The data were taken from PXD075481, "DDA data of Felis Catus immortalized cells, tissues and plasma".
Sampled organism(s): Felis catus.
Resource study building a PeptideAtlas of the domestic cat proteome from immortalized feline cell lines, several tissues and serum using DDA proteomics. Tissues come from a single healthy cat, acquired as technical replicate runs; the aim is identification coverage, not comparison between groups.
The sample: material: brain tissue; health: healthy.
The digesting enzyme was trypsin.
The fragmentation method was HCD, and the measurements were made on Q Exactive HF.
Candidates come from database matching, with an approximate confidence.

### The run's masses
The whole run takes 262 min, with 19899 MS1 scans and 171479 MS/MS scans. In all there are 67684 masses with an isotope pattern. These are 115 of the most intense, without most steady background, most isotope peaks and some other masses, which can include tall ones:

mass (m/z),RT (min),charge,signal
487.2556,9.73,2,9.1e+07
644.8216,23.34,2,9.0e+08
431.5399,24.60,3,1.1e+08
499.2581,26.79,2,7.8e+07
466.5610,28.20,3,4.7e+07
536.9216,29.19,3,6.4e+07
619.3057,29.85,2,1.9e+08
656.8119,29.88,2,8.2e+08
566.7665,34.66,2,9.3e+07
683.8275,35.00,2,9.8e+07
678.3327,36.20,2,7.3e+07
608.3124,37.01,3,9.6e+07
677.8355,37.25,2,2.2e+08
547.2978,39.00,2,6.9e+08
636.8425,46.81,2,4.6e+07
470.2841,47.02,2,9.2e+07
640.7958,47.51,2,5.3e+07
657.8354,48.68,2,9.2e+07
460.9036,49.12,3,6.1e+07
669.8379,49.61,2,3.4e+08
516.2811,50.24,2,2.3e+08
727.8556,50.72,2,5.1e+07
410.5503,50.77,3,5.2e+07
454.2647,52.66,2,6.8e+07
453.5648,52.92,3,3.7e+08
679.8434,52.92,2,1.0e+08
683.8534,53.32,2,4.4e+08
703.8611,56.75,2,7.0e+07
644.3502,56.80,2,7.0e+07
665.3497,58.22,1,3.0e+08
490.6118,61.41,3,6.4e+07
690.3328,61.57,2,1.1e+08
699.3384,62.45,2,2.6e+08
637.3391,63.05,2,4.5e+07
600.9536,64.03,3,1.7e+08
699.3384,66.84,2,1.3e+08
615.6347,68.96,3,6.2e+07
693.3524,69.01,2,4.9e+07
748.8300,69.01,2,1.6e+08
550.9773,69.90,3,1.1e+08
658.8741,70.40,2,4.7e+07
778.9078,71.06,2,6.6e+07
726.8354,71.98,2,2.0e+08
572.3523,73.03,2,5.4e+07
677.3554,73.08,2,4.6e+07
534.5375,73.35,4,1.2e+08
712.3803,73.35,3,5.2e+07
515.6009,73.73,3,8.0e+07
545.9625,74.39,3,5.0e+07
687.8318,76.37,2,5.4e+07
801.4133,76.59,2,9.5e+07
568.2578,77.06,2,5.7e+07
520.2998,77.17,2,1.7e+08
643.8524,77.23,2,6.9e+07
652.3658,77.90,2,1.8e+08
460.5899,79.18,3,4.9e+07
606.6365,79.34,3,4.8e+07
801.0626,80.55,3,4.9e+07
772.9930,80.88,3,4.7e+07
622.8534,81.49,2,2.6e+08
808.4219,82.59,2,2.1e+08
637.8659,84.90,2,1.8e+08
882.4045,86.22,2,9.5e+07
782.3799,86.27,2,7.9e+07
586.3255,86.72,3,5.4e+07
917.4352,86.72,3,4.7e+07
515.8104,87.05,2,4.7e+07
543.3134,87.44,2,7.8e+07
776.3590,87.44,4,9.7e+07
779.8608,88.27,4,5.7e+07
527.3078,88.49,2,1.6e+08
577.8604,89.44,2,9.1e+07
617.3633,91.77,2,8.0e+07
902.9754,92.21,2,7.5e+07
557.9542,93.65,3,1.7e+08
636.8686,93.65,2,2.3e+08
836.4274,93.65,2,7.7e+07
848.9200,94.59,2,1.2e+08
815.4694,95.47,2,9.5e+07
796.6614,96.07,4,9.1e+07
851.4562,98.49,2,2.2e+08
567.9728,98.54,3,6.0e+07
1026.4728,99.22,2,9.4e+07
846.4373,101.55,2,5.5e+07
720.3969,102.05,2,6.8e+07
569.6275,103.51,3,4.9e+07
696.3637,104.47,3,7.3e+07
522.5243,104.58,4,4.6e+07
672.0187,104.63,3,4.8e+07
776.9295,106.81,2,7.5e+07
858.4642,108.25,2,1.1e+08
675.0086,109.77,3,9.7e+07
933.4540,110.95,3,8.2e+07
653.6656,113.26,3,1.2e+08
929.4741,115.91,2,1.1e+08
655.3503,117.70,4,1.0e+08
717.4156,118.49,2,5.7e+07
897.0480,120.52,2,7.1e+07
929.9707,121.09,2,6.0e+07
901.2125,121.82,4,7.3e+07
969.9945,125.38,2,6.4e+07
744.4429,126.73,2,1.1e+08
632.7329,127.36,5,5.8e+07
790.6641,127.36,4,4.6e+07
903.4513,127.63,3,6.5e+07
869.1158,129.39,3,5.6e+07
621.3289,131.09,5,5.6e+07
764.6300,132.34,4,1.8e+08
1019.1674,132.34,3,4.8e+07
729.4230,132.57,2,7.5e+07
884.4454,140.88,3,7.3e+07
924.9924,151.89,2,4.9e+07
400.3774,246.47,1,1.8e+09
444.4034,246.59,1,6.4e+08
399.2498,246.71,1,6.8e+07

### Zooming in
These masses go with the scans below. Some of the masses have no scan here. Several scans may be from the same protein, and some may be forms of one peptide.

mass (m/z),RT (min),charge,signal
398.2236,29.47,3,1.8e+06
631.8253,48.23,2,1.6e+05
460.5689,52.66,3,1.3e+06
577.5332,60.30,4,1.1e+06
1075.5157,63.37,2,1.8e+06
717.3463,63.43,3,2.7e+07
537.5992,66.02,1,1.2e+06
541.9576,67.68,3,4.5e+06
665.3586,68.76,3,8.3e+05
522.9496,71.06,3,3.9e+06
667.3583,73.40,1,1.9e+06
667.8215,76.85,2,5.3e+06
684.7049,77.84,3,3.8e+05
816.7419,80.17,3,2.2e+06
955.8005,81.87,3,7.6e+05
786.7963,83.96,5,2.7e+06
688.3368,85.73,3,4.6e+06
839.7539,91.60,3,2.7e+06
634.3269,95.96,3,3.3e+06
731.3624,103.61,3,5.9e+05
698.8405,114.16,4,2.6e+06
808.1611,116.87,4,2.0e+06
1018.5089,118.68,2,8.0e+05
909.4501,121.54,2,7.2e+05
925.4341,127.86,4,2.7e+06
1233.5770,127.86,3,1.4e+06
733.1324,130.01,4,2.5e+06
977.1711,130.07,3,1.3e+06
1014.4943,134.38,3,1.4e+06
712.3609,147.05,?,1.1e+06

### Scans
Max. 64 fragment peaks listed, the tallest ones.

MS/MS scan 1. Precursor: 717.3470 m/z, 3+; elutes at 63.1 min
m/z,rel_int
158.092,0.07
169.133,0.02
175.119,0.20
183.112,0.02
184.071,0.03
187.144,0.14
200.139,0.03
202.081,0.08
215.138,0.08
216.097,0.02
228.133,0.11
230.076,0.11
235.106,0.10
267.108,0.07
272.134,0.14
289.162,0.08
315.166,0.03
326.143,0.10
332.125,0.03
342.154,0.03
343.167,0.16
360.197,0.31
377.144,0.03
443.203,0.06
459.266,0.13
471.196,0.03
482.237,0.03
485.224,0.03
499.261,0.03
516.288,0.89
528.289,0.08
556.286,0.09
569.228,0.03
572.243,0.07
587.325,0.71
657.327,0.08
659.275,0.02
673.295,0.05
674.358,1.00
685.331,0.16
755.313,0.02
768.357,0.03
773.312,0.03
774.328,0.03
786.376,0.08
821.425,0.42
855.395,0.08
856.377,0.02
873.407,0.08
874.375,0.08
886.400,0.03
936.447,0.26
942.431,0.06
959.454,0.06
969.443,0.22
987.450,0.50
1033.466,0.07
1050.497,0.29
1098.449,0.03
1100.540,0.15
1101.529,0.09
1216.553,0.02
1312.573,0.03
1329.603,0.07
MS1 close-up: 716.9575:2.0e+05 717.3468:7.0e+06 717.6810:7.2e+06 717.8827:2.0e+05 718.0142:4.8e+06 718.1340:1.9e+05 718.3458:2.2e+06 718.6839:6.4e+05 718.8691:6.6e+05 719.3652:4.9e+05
Leading candidate: LTGFHETSNINDFSAGVANR
Chance of being right: 0.99
Annotation: 175.119 is y1, 289.162 is y2, 360.197 is y3, 459.266 is y4, 516.288 is y5, 587.325 is y6, 674.358 is y7, 821.425 is y8, 936.447 is y9, 1050.497 is y10, 215.138 is b2, 556.286 is b5, 685.331 is b6, 343.167 is b6++, 786.376 is b7, 873.407 is b8, 987.450 is b9, 1100.540 is b10, 1329.603 is b12, 158.092 is y1-NH3, 272.134 is y2-NH3, 499.261 is y5-NH3, 657.327 is y7-NH3, 1033.466 is y10-NH3, 855.395 is b8-H2O, 969.443 is b9-H2O, 485.224 is b9-H2O++, 1312.573 is b12-NH3, 187.144 is a2, 528.289 is a5, 959.454 is a9, 184.071 is internal SN-H2O, 200.139 is internal NI-CO, 202.081 is internal SN, 216.097 is internal SAG, 228.133 is internal NI, 230.076 is internal ND, 235.106 is internal FS, 267.108 is internal HE, 315.166 is internal SNI, 342.154 is internal GFH, 377.144 is internal NDF, 443.203 is internal TGFH, 471.196 is internal GFHE

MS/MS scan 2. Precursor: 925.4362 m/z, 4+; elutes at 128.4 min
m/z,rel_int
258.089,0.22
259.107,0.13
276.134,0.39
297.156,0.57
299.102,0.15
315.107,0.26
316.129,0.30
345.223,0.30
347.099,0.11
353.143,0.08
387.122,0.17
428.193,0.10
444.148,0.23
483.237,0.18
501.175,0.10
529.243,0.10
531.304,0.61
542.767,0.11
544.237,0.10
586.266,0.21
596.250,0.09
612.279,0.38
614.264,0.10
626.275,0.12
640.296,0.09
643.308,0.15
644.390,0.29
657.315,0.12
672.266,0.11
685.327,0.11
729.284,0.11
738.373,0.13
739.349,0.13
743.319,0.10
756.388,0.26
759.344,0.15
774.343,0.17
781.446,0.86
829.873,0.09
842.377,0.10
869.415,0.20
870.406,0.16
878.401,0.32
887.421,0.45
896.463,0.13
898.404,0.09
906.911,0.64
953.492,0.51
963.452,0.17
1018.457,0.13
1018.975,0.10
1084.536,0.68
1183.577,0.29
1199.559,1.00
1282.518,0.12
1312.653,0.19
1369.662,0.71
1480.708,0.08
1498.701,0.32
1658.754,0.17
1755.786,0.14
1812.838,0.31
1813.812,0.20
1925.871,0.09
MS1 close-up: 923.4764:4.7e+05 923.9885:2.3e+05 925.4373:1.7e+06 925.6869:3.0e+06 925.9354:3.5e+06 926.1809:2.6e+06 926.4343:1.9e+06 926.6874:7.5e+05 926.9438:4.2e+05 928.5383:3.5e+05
Leading candidate: IAGTNAEVMPAQWEFQIGPC[+57.0215]EGIDMGDHLWVAR
Chance of being right: 0.99
Annotation: 345.223 is y3, 531.304 is y4, 644.390 is y5, 781.446 is y6, 896.463 is y7, 953.492 is y8, 1084.536 is y9, 542.767 is y9++, 1199.559 is y10, 1312.653 is y11, 685.327 is y12++, 1658.754 is y14, 829.873 is y14++, 1755.786 is y15, 878.401 is y15++, 1812.838 is y16, 906.911 is y16++, 1925.871 is y17, 963.452 is y17++, 657.315 is b7, 756.388 is b8, 887.421 is b9, 1183.577 is b12, 1369.662 is b13, 1498.701 is b14, 898.404 is y16-NH3++, 1018.975 is y18-NH3++, 640.296 is b7-NH3, 738.373 is b8-H2O, 869.415 is b9-H2O, 870.406 is b9-NH3, 1480.708 is b14-H2O, 258.089 is internal PC[+57.0215], 276.134 is internal FQ, 297.156 is internal PAQ, 316.129 is internal WE, 347.099 is internal C[+57.0215]EG, 428.193 is internal MPAQ, 483.237 is internal PAQW, 612.279 is internal PAQWE, 672.266 is internal PC[+57.0215]EGID, 759.344 is internal PAQWEF

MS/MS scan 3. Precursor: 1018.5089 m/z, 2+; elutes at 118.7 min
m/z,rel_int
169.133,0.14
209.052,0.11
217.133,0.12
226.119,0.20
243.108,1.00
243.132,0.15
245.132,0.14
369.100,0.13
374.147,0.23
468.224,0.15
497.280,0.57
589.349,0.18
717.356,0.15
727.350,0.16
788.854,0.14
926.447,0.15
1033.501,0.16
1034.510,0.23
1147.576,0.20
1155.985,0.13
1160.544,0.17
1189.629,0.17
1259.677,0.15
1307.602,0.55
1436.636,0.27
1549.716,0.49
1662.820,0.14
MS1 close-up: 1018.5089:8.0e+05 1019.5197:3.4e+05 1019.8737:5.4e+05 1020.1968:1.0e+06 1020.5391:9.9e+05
Leading candidate: NQMLLEFSFWNEPQPR
Chance of being right: 0.90
Annotation: 497.280 is y4, 926.447 is y7, 1160.544 is y9, 1307.602 is y10, 1436.636 is y11, 1549.716 is y12, 1662.820 is y13, 243.108 is b2, 374.147 is b3, 226.119 is internal PQ, 243.132 is internal LE, 245.132 is internal ML

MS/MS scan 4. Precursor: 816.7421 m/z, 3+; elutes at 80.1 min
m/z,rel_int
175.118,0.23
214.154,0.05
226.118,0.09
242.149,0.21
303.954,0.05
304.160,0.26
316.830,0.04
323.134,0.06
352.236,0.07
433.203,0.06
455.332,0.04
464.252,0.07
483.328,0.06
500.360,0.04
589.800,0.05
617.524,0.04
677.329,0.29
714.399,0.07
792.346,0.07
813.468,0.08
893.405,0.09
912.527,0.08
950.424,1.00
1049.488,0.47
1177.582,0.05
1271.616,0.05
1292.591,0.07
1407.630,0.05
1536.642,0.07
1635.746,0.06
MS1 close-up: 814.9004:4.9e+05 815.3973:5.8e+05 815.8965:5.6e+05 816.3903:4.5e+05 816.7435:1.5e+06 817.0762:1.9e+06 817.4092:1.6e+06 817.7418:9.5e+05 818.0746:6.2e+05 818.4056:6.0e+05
Leading candidate: KLQIQCVVEDDKVGTDMLEER
Chance of being right: 0.99
Annotation: 175.118 is y1, 304.160 is y2, 433.203 is y3, 677.329 is y5, 792.346 is y6, 893.405 is y7, 950.424 is y8, 1049.488 is y9, 1177.582 is y10, 1292.591 is y11, 1407.630 is y12, 1635.746 is y14, 483.328 is b4, 714.399 is b6, 813.468 is b7, 912.527 is b8, 1271.616 is b11, 352.236 is b3-H2O, 455.332 is a4, 214.154 is internal LQ-CO, 242.149 is internal LQ

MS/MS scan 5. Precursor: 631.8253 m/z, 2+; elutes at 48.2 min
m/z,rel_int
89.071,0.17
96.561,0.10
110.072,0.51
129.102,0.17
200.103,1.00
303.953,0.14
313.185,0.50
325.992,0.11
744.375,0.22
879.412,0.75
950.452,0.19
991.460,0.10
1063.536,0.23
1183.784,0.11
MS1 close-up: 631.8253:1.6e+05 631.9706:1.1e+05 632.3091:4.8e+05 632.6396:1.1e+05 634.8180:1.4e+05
Leading candidate: AQLAPYSDELR
Chance of being right: 0.90
Annotation: 879.412 is y7, 950.452 is y8, 1063.536 is y9, 200.103 is b2, 313.185 is b3

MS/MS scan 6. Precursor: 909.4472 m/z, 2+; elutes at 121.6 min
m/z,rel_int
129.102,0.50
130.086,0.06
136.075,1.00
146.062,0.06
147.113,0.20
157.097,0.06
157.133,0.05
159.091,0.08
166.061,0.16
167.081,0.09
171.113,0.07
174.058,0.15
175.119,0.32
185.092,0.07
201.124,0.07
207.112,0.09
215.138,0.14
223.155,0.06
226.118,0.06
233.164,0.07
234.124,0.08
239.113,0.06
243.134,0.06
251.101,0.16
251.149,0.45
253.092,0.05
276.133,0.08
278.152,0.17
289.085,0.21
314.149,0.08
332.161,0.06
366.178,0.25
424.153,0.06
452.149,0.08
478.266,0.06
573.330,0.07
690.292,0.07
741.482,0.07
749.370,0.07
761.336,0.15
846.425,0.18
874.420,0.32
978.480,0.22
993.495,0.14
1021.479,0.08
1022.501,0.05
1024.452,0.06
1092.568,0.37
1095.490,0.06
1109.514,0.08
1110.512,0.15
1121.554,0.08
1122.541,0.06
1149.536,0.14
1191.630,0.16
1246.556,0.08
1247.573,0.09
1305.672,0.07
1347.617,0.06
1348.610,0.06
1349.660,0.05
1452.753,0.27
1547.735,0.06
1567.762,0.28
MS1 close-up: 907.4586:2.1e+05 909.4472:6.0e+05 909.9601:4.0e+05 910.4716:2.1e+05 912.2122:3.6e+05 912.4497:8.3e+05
Leading candidate: LHDFNVGGYIEAVLDR
Chance of being right: 0.90
Annotation: 175.119 is y1, 573.330 is y5, 1092.568 is y10, 1191.630 is y11, 1305.672 is y12, 1452.753 is y13, 1567.762 is y14, 251.149 is b2, 366.178 is b3, 223.155 is a2, 136.075 is immonium Y

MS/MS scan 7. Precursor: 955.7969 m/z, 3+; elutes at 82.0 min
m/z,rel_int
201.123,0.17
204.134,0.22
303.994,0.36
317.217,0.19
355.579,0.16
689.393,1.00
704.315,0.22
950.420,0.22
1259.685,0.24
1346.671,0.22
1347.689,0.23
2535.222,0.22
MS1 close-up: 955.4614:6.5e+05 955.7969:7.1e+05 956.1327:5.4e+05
Leading candidate: LGMTDPASMGNTEIVSPTKEDPQFLGK via the M+2 peak
Chance of being right: 0.35
Lower-ranked matches: LGMTDPASMGN[+0.9840]TEIVSPTKEDPQFLGK via the M+1 peak - 0.20
Either deamidation, or the instrument picked a heavier isotope.
Annotation (first sequence): 204.134 is y2, 317.217 is y3, 689.393 is y6, 1346.671 is y12

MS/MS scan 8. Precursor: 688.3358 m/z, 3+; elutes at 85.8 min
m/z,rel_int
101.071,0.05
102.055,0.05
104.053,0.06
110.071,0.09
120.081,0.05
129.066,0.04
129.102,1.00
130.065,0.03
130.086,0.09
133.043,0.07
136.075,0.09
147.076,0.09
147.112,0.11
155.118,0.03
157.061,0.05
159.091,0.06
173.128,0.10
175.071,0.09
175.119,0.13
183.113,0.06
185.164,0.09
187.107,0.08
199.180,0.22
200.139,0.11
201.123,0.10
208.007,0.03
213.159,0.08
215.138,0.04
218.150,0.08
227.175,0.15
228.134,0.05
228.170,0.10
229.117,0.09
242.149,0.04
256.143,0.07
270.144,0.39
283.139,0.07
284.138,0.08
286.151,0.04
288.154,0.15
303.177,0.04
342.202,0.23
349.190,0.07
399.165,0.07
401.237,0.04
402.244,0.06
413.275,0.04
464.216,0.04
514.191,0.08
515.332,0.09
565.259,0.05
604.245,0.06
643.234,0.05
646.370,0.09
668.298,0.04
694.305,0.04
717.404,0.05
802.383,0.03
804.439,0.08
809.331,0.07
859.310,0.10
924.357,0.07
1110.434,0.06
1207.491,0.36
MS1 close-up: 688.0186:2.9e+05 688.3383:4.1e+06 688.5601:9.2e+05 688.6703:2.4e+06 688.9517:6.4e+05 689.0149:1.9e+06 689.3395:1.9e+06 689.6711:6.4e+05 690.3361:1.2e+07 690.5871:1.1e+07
Leading candidate: SSILLDVKPWDDETDMAK
Chance of being right: 0.99
Annotation: 147.112 is y1, 218.150 is y2, 349.190 is y3, 464.216 is y4, 565.259 is y5, 283.139 is y5++, 694.305 is y6, 809.331 is y7, 924.357 is y8, 1110.434 is y9, 1207.491 is y10, 604.245 is y10++, 668.298 is y11++, 175.071 is b2, 288.154 is b3, 401.237 is b4, 129.102 is y1-H2O, 130.086 is y1-NH3, 200.139 is y2-H2O, 201.123 is y2-NH3, 157.061 is b2-H2O, 270.144 is b3-H2O, 147.076 is a2, 342.202 is internal LLD, 399.165 is internal PWD, 514.191 is internal PWDD, 643.234 is internal PWDDE, 102.055 is immonium E, 104.053 is immonium M, 159.091 is immonium W

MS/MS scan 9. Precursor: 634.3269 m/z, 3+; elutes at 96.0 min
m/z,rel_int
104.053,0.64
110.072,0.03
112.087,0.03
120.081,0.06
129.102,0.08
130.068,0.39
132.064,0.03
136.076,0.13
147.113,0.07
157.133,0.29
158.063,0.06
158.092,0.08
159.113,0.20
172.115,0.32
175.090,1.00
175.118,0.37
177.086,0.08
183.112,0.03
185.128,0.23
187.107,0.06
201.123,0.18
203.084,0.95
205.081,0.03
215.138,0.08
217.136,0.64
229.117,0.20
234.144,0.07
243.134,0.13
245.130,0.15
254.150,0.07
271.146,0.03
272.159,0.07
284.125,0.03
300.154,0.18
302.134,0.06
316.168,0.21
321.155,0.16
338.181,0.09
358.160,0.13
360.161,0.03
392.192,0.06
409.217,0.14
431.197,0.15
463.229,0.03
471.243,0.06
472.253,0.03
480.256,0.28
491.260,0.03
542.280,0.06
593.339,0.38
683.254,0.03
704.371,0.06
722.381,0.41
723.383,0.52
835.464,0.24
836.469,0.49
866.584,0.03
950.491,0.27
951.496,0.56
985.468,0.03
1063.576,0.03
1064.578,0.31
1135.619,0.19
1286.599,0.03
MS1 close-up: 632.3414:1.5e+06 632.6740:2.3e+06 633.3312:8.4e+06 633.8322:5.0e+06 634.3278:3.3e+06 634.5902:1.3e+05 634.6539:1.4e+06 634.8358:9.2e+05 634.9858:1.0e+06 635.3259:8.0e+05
Leading candidate: MIALSVDSVEDHLAWSK
Chance of being right: 0.90
Annotation: 147.113 is y1, 234.144 is y2, 491.260 is y4, 985.468 is y8, 1286.599 is y11, 245.130 is b2, 316.168 is b3, 129.102 is y1-H2O, 217.136 is a2, 254.150 is internal ALS-H2O, 272.159 is internal ALS, 284.125 is internal SVD-H2O, 302.134 is internal SVD, 104.053 is immonium M, 110.072 is immonium H
Likely also present: MALDIEIAAYR (2+, m/z 633.33): 175.118 is y1, 203.084 is b2, 338.181 is y2, 409.217 is y3, 431.197 is b4, 480.256 is y4, 593.339 is y5, 722.381 is y6, 835.464 is y7, 950.491 is y8, 1063.576 is y9

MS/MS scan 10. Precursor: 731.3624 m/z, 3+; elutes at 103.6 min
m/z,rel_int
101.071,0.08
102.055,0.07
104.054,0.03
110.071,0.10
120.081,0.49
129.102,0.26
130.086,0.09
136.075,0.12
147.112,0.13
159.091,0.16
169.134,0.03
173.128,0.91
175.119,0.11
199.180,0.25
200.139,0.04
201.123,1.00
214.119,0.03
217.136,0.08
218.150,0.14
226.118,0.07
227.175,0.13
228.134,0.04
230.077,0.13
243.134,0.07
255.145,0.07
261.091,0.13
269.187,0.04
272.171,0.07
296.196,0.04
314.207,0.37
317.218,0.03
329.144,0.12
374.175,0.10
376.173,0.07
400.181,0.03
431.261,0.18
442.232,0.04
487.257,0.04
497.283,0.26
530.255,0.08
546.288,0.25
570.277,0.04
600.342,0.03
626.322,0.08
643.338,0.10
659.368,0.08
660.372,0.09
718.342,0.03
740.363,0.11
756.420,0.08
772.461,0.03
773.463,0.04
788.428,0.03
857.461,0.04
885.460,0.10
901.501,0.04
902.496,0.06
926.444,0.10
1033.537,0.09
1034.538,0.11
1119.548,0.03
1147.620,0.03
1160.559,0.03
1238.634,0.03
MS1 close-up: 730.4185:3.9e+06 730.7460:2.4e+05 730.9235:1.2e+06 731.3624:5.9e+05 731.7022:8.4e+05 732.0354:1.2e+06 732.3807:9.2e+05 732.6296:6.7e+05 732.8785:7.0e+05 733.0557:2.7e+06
Relative to scan 3, the neutral mass is about 156.06 Da heavier. The peaks in common include scan 3's y4, y7 and y9.
Leading candidate: RNQMLLEFSFWNEPQPR
Chance of being right: 0.99
Annotation: 175.119 is y1, 272.171 is y2, 497.283 is y4, 626.322 is y5, 740.363 is y6, 926.444 is y7, 1160.559 is y9, 530.255 is b4, 643.338 is b5, 756.420 is b6, 885.460 is b7, 1119.548 is b9, 255.145 is y2-NH3, 718.342 is b11-NH3++, 857.461 is a7, 487.257 is internal MLLE, 101.071 is immonium Q, 102.055 is immonium E, 104.054 is immonium M, 120.081 is immonium F, 159.091 is immonium W

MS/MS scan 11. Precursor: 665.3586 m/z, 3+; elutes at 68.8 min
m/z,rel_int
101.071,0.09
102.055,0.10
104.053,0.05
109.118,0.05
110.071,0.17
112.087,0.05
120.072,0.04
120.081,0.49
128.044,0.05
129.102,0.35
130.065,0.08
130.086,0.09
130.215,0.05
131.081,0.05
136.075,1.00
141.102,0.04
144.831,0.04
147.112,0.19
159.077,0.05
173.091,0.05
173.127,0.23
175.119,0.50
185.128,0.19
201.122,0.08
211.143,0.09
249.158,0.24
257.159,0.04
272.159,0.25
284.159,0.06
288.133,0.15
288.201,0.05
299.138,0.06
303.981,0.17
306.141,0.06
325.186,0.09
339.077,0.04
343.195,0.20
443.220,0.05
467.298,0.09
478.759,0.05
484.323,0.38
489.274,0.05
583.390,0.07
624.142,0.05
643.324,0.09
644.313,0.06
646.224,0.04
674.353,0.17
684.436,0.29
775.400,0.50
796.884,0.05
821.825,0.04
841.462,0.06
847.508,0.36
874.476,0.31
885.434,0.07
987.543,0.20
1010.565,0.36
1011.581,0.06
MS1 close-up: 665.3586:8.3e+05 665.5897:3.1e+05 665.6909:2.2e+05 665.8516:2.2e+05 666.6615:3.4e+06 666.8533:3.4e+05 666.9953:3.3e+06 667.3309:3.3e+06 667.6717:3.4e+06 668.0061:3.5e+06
Leading candidate: KRGWDQNVYYTVPLVR
Chance of being right: 0.99
Annotation: 175.119 is y1, 484.323 is y4, 583.390 is y5, 684.436 is y6, 847.508 is y7, 1010.565 is y8, 643.324 is b5, 885.434 is b7, 443.220 is b7++, 257.159 is y2-NH3, 467.298 is y4-NH3, 101.071 is immonium Q, 112.087 is immonium R-NH3, 136.075 is immonium Y

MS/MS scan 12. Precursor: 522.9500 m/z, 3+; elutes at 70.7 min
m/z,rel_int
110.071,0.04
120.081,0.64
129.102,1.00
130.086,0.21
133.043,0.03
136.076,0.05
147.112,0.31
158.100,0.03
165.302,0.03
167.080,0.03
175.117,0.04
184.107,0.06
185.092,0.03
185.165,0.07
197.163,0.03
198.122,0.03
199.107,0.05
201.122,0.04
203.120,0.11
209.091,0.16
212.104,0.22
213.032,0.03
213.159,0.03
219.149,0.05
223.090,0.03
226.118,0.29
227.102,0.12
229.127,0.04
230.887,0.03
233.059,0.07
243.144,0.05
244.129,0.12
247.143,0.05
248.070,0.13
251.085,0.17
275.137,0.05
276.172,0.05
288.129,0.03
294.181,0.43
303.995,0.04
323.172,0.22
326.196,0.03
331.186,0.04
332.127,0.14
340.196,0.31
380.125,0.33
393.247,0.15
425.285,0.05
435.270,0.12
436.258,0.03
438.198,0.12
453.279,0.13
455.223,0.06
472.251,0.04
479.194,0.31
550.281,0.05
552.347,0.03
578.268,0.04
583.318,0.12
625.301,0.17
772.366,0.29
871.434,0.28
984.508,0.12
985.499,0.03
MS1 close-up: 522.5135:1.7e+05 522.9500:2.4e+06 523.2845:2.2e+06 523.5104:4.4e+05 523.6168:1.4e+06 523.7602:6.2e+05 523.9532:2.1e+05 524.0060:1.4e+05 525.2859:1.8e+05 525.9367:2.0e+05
Leading candidate: KDPNKLVFCEVFK
Chance of being right: 0.99
Annotation: 147.112 is y1, 294.181 is y2, 393.247 is y3, 625.301 is y5, 772.366 is y6, 871.434 is y7, 244.129 is b2, 455.223 is b4, 583.318 is b5, 129.102 is y1-H2O, 130.086 is y1-NH3, 276.172 is y2-H2O, 226.118 is b2-H2O, 227.102 is b2-NH3, 323.172 is b3-H2O, 438.198 is b4-NH3, 184.107 is internal PN-CO, 185.165 is internal LV-CO, 212.104 is internal PN, 213.159 is internal LV, 219.149 is internal VF-CO, 223.090 is internal FC-CO, 233.059 is internal CE, 243.144 is internal NK, 247.143 is internal VF, 251.085 is internal FC, 332.127 is internal CEV, 340.196 is internal PNK, 380.125 is internal FCE, 453.279 is internal PNKL, 479.194 is internal VFCE, 552.347 is internal PNKLV, 120.081 is immonium F

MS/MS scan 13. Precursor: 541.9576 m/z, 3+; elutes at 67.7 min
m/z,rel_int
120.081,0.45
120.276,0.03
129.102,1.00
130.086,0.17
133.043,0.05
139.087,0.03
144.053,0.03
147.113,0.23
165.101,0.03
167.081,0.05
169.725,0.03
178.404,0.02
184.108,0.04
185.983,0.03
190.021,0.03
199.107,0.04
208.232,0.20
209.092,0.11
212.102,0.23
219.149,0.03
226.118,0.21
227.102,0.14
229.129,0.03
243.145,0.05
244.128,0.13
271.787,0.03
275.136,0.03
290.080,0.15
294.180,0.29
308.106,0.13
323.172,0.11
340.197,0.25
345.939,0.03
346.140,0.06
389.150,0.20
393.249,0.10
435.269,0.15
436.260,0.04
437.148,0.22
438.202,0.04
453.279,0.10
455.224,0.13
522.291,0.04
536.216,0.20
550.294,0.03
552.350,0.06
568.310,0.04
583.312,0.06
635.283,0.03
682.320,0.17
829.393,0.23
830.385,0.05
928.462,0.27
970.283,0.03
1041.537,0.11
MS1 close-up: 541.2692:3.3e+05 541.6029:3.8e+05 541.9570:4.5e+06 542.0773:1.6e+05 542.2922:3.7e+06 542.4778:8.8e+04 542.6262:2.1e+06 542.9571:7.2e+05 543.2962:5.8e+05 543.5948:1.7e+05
Against scan 12, this peptide measures about 57.02 Da heavier. The peaks in common include that scan's b2, b4, y1, y2 and y3. Shifted by that mass: scan 12's y5 to 682.320, y6 to 829.393, y7 to 928.462.
Leading candidate: KDPNKLVFC[+57.0215]EVFK
Chance of being right: 0.99
Annotation: 147.113 is y1, 294.180 is y2, 393.249 is y3, 522.291 is y4, 682.320 is y5, 829.393 is y6, 928.462 is y7, 1041.537 is y8, 244.128 is b2, 455.224 is b4, 129.102 is y1-H2O, 130.086 is y1-NH3, 226.118 is b2-H2O, 227.102 is b2-NH3, 323.172 is b3-H2O, 184.108 is internal PN-CO, 212.102 is internal PN, 243.145 is internal NK, 290.080 is internal C[+57.0215]E, 308.106 is internal FC[+57.0215], 340.197 is internal PNK, 389.150 is internal C[+57.0215]EV, 437.148 is internal FC[+57.0215]E, 453.279 is internal PNKL, 536.216 is internal VFC[+57.0215]E, 552.350 is internal PNKLV, 120.081 is immonium F, 133.043 is immonium C(cam)

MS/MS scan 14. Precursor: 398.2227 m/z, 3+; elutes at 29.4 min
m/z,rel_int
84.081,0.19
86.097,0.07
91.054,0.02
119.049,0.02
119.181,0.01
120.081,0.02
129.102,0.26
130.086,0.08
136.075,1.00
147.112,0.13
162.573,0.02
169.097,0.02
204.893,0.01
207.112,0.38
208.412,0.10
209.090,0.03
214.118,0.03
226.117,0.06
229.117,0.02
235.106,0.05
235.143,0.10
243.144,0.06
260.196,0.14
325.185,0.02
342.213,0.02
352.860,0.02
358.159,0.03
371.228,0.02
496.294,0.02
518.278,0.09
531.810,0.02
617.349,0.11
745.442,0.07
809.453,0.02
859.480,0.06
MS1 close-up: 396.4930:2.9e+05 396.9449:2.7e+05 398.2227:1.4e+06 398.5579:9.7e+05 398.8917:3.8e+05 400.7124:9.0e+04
Leading candidate: AYVNKVEELK
Chance of being right: 0.99
Annotation: 147.112 is y1, 260.196 is y2, 518.278 is y4, 617.349 is y5, 745.442 is y6, 859.480 is y7, 235.106 is b2, 129.102 is y1-H2O, 130.086 is y1-NH3, 371.228 is y3-H2O, 207.112 is a2, 214.118 is internal VN, 229.117 is internal VE, 243.144 is internal NK, 342.213 is internal VNK, 358.159 is internal VEE, 84.081 is immonium K-NH3, 86.097 is immonium L/I, 136.075 is immonium Y

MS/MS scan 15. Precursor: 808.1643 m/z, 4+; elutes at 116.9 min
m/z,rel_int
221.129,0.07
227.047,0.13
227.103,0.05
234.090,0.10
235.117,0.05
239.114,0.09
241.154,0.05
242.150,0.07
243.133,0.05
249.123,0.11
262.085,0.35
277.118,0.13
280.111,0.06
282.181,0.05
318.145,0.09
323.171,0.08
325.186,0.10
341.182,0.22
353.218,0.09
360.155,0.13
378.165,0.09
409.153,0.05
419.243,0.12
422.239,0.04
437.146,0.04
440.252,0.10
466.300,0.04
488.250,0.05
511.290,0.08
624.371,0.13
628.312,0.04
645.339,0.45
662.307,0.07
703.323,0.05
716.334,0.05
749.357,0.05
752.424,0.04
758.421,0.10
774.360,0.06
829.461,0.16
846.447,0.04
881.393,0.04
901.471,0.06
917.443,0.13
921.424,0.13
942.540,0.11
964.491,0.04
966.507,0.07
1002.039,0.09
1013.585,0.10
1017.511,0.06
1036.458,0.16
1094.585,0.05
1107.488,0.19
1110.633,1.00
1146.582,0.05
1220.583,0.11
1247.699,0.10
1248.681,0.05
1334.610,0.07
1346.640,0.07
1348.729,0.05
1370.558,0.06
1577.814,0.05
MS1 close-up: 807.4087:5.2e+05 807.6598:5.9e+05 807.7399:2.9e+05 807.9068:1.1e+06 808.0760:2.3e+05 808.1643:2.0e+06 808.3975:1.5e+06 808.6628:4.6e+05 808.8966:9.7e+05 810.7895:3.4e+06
Leading candidate: TC[+57.0215]FETFPDKVAIQLNDTHPALAIPELMR via the M+2 peak
Chance of being right: 0.98
Annotation: 419.243 is y3, 645.339 is y5, 323.171 is y5++, 758.421 is y6, 829.461 is y7, 942.540 is y8, 1013.585 is y9, 1110.633 is y10, 1247.699 is y11, 1348.729 is y12, 1577.814 is y14, 966.507 is y17++, 1002.039 is y18++, 262.085 is b2, 409.153 is b3, 628.312 is y5-NH3, 901.471 is y16-NH3++, 234.090 is a2, 221.129 is internal TF-CO, 227.103 is internal PE, 235.117 is internal HP, 239.114 is internal TH, 242.150 is internal IQ, 243.133 is internal EL, 249.123 is internal TF, 277.118 is internal FE, 282.181 is internal PAL, 341.182 is internal PDK, 353.218 is internal PALA, 360.155 is internal FPD, 378.165 is internal FET, 437.146 is internal C[+57.0215]FE, 440.252 is internal PDKV, 466.300 is internal PALAI, 488.250 is internal FPDK, 511.290 is internal PDKVA, 624.371 is internal PDKVAI

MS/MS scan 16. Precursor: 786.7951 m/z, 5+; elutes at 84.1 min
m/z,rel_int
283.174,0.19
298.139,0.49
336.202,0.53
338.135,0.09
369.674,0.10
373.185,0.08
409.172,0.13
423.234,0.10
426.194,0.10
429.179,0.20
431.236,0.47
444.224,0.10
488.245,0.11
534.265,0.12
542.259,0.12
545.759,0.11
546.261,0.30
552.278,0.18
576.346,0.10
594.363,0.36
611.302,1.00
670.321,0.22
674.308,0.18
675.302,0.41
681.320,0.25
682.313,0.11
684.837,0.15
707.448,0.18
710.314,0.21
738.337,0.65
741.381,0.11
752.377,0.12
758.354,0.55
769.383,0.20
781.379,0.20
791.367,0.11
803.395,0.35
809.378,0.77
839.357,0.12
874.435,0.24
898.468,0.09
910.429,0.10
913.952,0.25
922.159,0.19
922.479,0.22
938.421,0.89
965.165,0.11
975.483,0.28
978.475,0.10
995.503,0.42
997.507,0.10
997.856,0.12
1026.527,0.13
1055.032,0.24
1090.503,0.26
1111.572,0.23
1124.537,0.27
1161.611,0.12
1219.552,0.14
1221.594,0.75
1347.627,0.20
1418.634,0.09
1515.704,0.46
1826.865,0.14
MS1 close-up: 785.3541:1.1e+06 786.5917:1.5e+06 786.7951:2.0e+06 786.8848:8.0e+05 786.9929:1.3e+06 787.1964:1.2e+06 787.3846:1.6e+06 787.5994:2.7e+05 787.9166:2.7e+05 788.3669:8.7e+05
Leading candidate: VHVSEEGAEPEAMLQVLGPKPTLPAGAEDTAKEDAANR via the M+2 peak
Chance of being right: 0.95
Annotation: 431.236 is y4, 546.261 is y5, 675.302 is y6, 803.395 is y7, 874.435 is y8, 975.483 is y9, 488.245 is y9++, 1090.503 is y10, 545.759 is y10++, 1219.552 is y11, 1347.627 is y13, 674.308 is y13++, 1418.634 is y14, 1515.704 is y15, 758.354 is y15++, 1826.865 is y18, 913.952 is y18++, 1026.527 is y20++, 1055.032 is y21++, 1111.572 is y22++, 741.381 is y22+++, 898.468 is y26+++, 922.159 is y27+++, 965.165 is y28+++, 997.507 is y29+++, 336.202 is b3, 423.234 is b4, 552.278 is b5, 681.320 is b6, 738.337 is b7, 369.674 is b7++, 809.378 is b8, 938.421 is b9, 534.265 is b5-H2O, 791.367 is b8-H2O, 978.475 is b19-H2O++, 781.379 is a8, 910.429 is a9, 283.174 is internal GPK, 298.139 is internal AEP, 426.194 is internal PAGAE, 429.179 is internal PEAM, 444.224 is internal AMLQ, 542.259 is internal PEAML, 670.321 is internal PEAMLQ

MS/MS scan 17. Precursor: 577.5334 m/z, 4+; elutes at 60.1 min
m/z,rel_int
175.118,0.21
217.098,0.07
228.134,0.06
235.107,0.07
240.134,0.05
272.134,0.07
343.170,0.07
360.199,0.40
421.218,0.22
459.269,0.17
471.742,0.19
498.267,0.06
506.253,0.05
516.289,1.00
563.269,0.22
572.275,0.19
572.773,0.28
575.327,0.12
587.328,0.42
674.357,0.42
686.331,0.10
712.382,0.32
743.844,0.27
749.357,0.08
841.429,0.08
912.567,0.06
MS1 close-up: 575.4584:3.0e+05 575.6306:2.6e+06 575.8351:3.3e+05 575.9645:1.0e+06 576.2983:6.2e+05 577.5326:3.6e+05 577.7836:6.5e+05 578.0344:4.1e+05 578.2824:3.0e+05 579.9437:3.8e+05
Against scan 1, the neutral mass is about 157.09 Da heavier. The peaks in common include that scan's y1, y3, y4, y5, y6 and y7.
Leading candidate: RLTGFHETSN[+0.9840]INDFSAGVANR
Chance of being right: 0.65
Lower-ranked matches: RLTGFHETSNIN[+0.9840]DFSAGVANR - 0.30
Too few site-determining ions to place the modification firmly.
Annotation (first sequence): 175.118 is y1, 360.199 is y3, 459.269 is y4, 516.289 is y5, 587.328 is y6, 674.357 is y7, 575.327 is b5, 712.382 is b6, 841.429 is b7, 421.218 is b7++, 471.742 is b8++, 572.773 is b10++, 686.331 is b12++, 743.844 is b13++, 272.134 is y2-NH3, 343.170 is y3-NH3, 506.253 is b9-H2O++, 217.098 is internal FS-H2O, 228.134 is internal IN, 235.107 is internal FS

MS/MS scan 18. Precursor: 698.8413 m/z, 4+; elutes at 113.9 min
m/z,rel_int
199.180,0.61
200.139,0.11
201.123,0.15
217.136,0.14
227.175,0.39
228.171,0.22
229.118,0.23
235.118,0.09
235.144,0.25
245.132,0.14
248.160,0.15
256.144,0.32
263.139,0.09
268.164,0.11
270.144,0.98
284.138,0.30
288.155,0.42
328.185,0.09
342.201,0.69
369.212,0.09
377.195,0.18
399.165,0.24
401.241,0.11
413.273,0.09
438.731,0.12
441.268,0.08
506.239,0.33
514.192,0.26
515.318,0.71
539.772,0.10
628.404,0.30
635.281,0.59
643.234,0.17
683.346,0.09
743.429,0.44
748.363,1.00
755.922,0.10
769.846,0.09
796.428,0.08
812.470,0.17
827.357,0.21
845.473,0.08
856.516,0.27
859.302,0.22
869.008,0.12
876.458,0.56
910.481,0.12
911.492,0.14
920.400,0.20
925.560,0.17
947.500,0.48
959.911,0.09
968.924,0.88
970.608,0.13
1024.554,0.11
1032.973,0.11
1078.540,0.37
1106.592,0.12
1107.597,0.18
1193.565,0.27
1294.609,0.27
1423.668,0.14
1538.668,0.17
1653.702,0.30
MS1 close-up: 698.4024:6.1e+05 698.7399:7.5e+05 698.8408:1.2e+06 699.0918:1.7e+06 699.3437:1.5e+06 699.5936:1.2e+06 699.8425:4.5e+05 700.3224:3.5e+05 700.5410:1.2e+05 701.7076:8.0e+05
Against scan 8, this peptide measures about 729.35 Da heavier. The peaks in common include scan 8's b3 and b4. Shifted by that mass: scan 8's y1 to 876.458 (y7 here), y2 to 947.500 (y8 here), y3 to 1078.540 (y9 here), y4 to 1193.565 (y10 here), y5 to 1294.609 (y11 here).
Leading candidate: SSILLDVKPWDDETDMAKLEECVR
Chance of being right: 0.99
Annotation: 377.195 is y3, 506.239 is y4, 635.281 is y5, 748.363 is y6, 876.458 is y7, 438.731 is y7++, 947.500 is y8, 1078.540 is y9, 539.772 is y9++, 1193.565 is y10, 1294.609 is y11, 1423.668 is y12, 1538.668 is y13, 769.846 is y13++, 1653.702 is y14, 827.357 is y14++, 920.400 is y15++, 968.924 is y16++, 1032.973 is y17++, 288.155 is b3, 401.241 is b4, 856.516 is b8, 959.911 is y16-H2O++, 270.144 is b3-H2O, 199.180 is internal IL-CO, 200.139 is internal AK, 201.123 is internal SI, 227.175 is internal IL, 228.171 is internal VK, 229.118 is internal LD, 256.144 is internal PW-CO, 284.138 is internal PW, 328.185 is internal LDV, 342.201 is internal LLD, 399.165 is internal PWD, 441.268 is internal LLDV, 514.192 is internal PWDD, 643.234 is internal PWDDE

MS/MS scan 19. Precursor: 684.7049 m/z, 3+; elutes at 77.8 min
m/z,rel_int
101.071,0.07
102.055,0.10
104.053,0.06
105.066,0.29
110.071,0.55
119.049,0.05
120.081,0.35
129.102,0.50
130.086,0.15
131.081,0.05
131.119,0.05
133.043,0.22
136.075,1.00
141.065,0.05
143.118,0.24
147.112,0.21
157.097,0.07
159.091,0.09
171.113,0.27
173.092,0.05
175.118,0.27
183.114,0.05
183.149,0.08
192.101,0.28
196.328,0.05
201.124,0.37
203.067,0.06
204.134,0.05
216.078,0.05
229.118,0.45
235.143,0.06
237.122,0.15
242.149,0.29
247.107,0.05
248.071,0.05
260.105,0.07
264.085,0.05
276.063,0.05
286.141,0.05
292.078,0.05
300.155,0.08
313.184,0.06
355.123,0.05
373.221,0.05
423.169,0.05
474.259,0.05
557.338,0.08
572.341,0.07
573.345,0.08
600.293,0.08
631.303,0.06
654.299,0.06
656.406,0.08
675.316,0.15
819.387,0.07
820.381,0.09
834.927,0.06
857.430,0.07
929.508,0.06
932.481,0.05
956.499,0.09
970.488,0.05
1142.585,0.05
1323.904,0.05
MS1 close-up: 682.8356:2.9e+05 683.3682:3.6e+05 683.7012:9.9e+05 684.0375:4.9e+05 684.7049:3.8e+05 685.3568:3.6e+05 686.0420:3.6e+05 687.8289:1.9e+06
Leading candidate: AVAALQGEGLSVVGTVC[+57.0215]HVGK
Chance of being right: 0.90
Annotation: 147.112 is y1, 204.134 is y2, 600.293 is y5, 857.430 is y8, 956.499 is y9, 1142.585 is y11, 171.113 is b2, 242.149 is b3, 313.184 is b4, 129.102 is y1-H2O, 130.086 is y1-NH3, 932.481 is y19-H2O++, 143.118 is a2, 300.155 is internal EGL, 101.071 is immonium Q, 102.055 is immonium E, 110.071 is immonium H, 133.043 is immonium C(cam)

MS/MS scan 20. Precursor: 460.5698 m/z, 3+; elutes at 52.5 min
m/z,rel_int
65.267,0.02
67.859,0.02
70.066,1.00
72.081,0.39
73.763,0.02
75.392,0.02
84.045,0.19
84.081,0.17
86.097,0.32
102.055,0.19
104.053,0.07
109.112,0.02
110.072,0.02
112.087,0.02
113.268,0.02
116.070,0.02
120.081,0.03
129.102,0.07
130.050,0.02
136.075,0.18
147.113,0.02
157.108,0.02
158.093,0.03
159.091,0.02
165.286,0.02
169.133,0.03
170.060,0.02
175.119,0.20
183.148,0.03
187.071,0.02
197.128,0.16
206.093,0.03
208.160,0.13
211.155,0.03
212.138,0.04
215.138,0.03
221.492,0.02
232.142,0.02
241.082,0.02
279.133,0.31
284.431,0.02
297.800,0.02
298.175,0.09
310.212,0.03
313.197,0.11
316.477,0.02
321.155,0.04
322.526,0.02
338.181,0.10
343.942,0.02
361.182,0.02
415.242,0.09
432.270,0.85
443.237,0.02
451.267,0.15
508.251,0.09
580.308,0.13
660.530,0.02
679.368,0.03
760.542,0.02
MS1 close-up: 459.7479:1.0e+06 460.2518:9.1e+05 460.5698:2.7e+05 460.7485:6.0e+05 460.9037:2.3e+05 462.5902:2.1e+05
Leading candidate: KWQEEVELYR
Chance of being right: 0.99
Annotation: 175.119 is y1, 338.181 is y2, 451.267 is y3, 580.308 is y4, 679.368 is y5, 158.093 is b2++, 443.237 is b3, 157.108 is y1-H2O, 321.155 is y2-NH3, 415.242 is a3, 72.081 is immonium V, 84.045 is immonium E-H2O, 84.081 is immonium K-NH3, 86.097 is immonium L/I, 102.055 is immonium E, 112.087 is immonium R-NH3, 136.075 is immonium Y, 159.091 is immonium W

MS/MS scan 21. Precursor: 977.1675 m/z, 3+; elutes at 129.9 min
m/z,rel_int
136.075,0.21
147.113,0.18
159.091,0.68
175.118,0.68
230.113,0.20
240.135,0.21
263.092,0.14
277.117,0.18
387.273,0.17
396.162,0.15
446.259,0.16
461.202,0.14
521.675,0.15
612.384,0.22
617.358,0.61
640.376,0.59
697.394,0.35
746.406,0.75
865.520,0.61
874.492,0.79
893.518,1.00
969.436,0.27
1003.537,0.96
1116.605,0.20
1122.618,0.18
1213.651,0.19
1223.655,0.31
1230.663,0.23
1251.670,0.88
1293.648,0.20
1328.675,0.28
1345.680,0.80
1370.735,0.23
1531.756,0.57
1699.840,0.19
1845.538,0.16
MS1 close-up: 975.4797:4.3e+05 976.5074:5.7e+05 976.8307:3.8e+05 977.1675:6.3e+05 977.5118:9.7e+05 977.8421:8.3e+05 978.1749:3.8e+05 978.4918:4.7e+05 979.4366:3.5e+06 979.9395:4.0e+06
Leading candidate: LREQIGPVTQEFWDNLEKETEVLR
Chance of being right: 0.99
Annotation: 175.118 is y1, 387.273 is y3, 617.358 is y5, 746.406 is y6, 874.492 is y7, 1003.537 is y8, 1116.605 is y9, 1230.663 is y10, 1345.680 is y11, 1531.756 is y12, 640.376 is b5, 697.394 is b6, 893.518 is b8, 1122.618 is b10, 1251.670 is b11, 1699.840 is b14, 1213.651 is y10-NH3, 1328.675 is y11-NH3, 612.384 is a5, 865.520 is a8, 230.113 is internal TQ, 277.117 is internal EF, 159.091 is immonium W

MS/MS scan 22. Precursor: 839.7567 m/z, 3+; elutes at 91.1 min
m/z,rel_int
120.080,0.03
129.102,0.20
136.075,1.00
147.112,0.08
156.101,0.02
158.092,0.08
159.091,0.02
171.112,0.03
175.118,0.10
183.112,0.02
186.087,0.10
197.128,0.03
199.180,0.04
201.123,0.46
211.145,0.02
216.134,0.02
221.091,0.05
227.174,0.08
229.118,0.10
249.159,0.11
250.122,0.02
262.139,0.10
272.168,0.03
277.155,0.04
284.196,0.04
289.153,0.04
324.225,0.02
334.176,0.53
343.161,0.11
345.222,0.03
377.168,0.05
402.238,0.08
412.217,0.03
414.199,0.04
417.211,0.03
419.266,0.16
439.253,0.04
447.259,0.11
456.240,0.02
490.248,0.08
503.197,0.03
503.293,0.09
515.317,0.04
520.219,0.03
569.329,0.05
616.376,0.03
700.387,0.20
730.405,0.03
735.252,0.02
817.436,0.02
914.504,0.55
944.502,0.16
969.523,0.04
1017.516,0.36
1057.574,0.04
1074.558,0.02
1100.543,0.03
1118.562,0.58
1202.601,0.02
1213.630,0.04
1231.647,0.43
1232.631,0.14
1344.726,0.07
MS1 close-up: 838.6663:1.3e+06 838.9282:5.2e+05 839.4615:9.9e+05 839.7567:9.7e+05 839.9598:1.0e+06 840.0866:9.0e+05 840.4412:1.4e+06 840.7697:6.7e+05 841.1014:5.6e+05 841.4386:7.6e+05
Leading candidate: DINAYNGQEPTEKLPFPIIDDK
Chance of being right: 0.90
Annotation: 147.112 is y1, 262.139 is y2, 377.168 is y3, 490.248 is y4, 700.387 is y6, 944.502 is y8, 1057.574 is y9, 229.118 is b2, 343.161 is b3, 414.199 is b4, 129.102 is y1-H2O, 201.123 is a2, 324.225 is internal PII, 439.253 is internal PIID, 569.329 is internal PTEKL, 120.080 is immonium F, 136.075 is immonium Y

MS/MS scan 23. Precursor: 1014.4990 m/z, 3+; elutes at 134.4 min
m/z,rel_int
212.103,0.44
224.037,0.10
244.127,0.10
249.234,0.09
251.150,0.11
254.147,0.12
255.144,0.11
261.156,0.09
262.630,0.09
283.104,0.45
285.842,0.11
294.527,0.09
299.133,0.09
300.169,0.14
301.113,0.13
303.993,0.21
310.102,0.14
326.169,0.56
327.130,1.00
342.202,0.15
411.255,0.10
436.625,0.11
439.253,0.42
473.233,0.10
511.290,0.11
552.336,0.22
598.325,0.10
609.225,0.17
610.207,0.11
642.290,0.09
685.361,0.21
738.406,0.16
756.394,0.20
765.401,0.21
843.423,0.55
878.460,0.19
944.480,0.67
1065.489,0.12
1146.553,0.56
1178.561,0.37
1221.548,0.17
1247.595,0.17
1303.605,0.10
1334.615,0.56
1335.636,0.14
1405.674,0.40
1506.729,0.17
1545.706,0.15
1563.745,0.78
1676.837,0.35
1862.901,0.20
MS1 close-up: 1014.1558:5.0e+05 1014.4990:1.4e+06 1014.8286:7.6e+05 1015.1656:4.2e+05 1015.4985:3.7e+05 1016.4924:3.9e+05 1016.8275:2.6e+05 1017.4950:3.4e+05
Leading candidate: EGNPNDPIDLLWLGTASTMATSASSHLNK via the M+1 peak
Chance of being right: 0.99
Annotation: 261.156 is y2, 511.290 is y4, 598.325 is y5, 685.361 is y6, 756.394 is y7, 843.423 is y8, 944.480 is y9, 1146.553 is y11, 1247.595 is y12, 1334.615 is y13, 1405.674 is y14, 1506.729 is y15, 1563.745 is y16, 1676.837 is y17, 1862.901 is y18, 301.113 is b3, 1065.489 is b10, 1178.561 is b11, 244.127 is y2-NH3, 1545.706 is y16-H2O, 283.104 is b3-H2O, 609.225 is b6-H2O, 610.207 is b6-NH3, 212.103 is internal NP, 251.150 is internal HL, 300.169 is internal LW, 326.169 is internal DPI, 327.130 is internal PND, 342.202 is internal IDL, 439.253 is internal PIDL, 552.336 is internal PIDLL

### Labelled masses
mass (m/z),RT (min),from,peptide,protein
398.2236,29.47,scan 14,AYVNKVEELK,REEP5
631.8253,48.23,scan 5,AQLAPYSDELR,APOA1
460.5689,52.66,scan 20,KWQEEVELYR,APOA1
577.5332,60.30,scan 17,RLTGFHETSN[+0.9840]INDFSAGVANR (site uncertain),GLUL
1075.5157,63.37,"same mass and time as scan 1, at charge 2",LTGFHETSNINDFSAGVANR,GLUL
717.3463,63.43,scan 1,LTGFHETSNINDFSAGVANR,GLUL
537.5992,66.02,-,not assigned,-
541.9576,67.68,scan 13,KDPNKLVFC[+57.0215]EVFK,GLUL
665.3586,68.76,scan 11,KRGWDQNVYYTVPLVR,NIPSNAP1
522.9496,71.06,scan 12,KDPNKLVFCEVFK,GLUL
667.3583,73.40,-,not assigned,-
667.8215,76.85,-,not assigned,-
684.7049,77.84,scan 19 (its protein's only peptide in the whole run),AVAALQGEGLSVVGTVC[+57.0215]HVGK,Dehydrogenase/reductase SDR family member 4 (A0ABI7ZW35) (rests on one peptide)
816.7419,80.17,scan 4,KLQIQCVVEDDKVGTDMLEER,EEF1B2
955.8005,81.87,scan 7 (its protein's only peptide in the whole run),LGMTDPASMGNTEIVSPTKEDPQFLGK via the M+2 peak (only a guess),"GPRIN1, if the peptide is right (rests on one peptide)"
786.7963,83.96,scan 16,VHVSEEGAEPEAMLQVLGPKPTLPAGAEDTAKEDAANR via the M+2 peak,GSN
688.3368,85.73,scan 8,SSILLDVKPWDDETDMAK,EEF1B2
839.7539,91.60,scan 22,DINAYNGQEPTEKLPFPIIDDK,PRDX6
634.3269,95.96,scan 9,MIALSVDSVEDHLAWSK,PRDX6
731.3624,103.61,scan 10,RNQMLLEFSFWNEPQPR,NIPSNAP1
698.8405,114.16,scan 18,SSILLDVKPWDDETDMAKLEECVR,EEF1B2
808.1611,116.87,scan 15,TC[+57.0215]FETFPDKVAIQLNDTHPALAIPELMR via the M+2 peak,PYGL
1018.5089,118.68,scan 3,NQMLLEFSFWNEPQPR,NIPSNAP1
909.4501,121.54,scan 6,LHDFNVGGYIEAVLDR,PYGL
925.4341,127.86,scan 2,IAGTNAEVMPAQWEFQIGPC[+57.0215]EGIDMGDHLWVAR,GLUL
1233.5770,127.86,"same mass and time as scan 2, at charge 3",IAGTNAEVMPAQWEFQIGPC[+57.0215]EGIDMGDHLWVAR,GLUL
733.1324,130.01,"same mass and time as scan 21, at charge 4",LREQIGPVTQEFWDNLEKETEVLR,APOA1
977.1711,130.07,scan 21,LREQIGPVTQEFWDNLEKETEVLR,APOA1
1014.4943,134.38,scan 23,EGNPNDPIDLLWLGTASTMATSASSHLNK via the M+1 peak,GLUL
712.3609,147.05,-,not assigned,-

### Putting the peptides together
- Scans 1, 2, 12, 13, 17 and 23: 5 peptides of Glutamine synthetase (GLUL, A0ABI7WDJ3). These scans cover residues 116-144, 224-236, 323-355 and 432-452 of its 506 residues.
- Scans 3, 10 and 11: 3 peptides of NIPSNAP domain-containing protein (NIPSNAP1, A0ABI7ZCK1). These scans cover residues 209-225 and 299-314 of its 330 residues.
- Scans 4, 8 and 18: 3 peptides of Elongation factor 1-beta (EEF1B2, A0ABI7ZC41). These scans cover residues 140-163 and 186-206 of its 225 residues.
- Scans 5, 20 and 21: 3 peptides of Apolipoprotein A-I (APOA1, A0ABI7YH13). These scans cover residues 133-156, 180-189 and 234-244 of its 316 residues.
- Scans 6 and 15: 2 peptides of Alpha-1,4 glucan phosphorylase (PYGL, A0ABI7VWS2). These scans cover residues 285-300 and 355-382 of its 873 residues.
- Scans 9 and 22: 2 peptides of Peroxiredoxin-6 (PRDX6, A0ABI7WDJ7). These scans cover residues 68-106 of its 224 residues.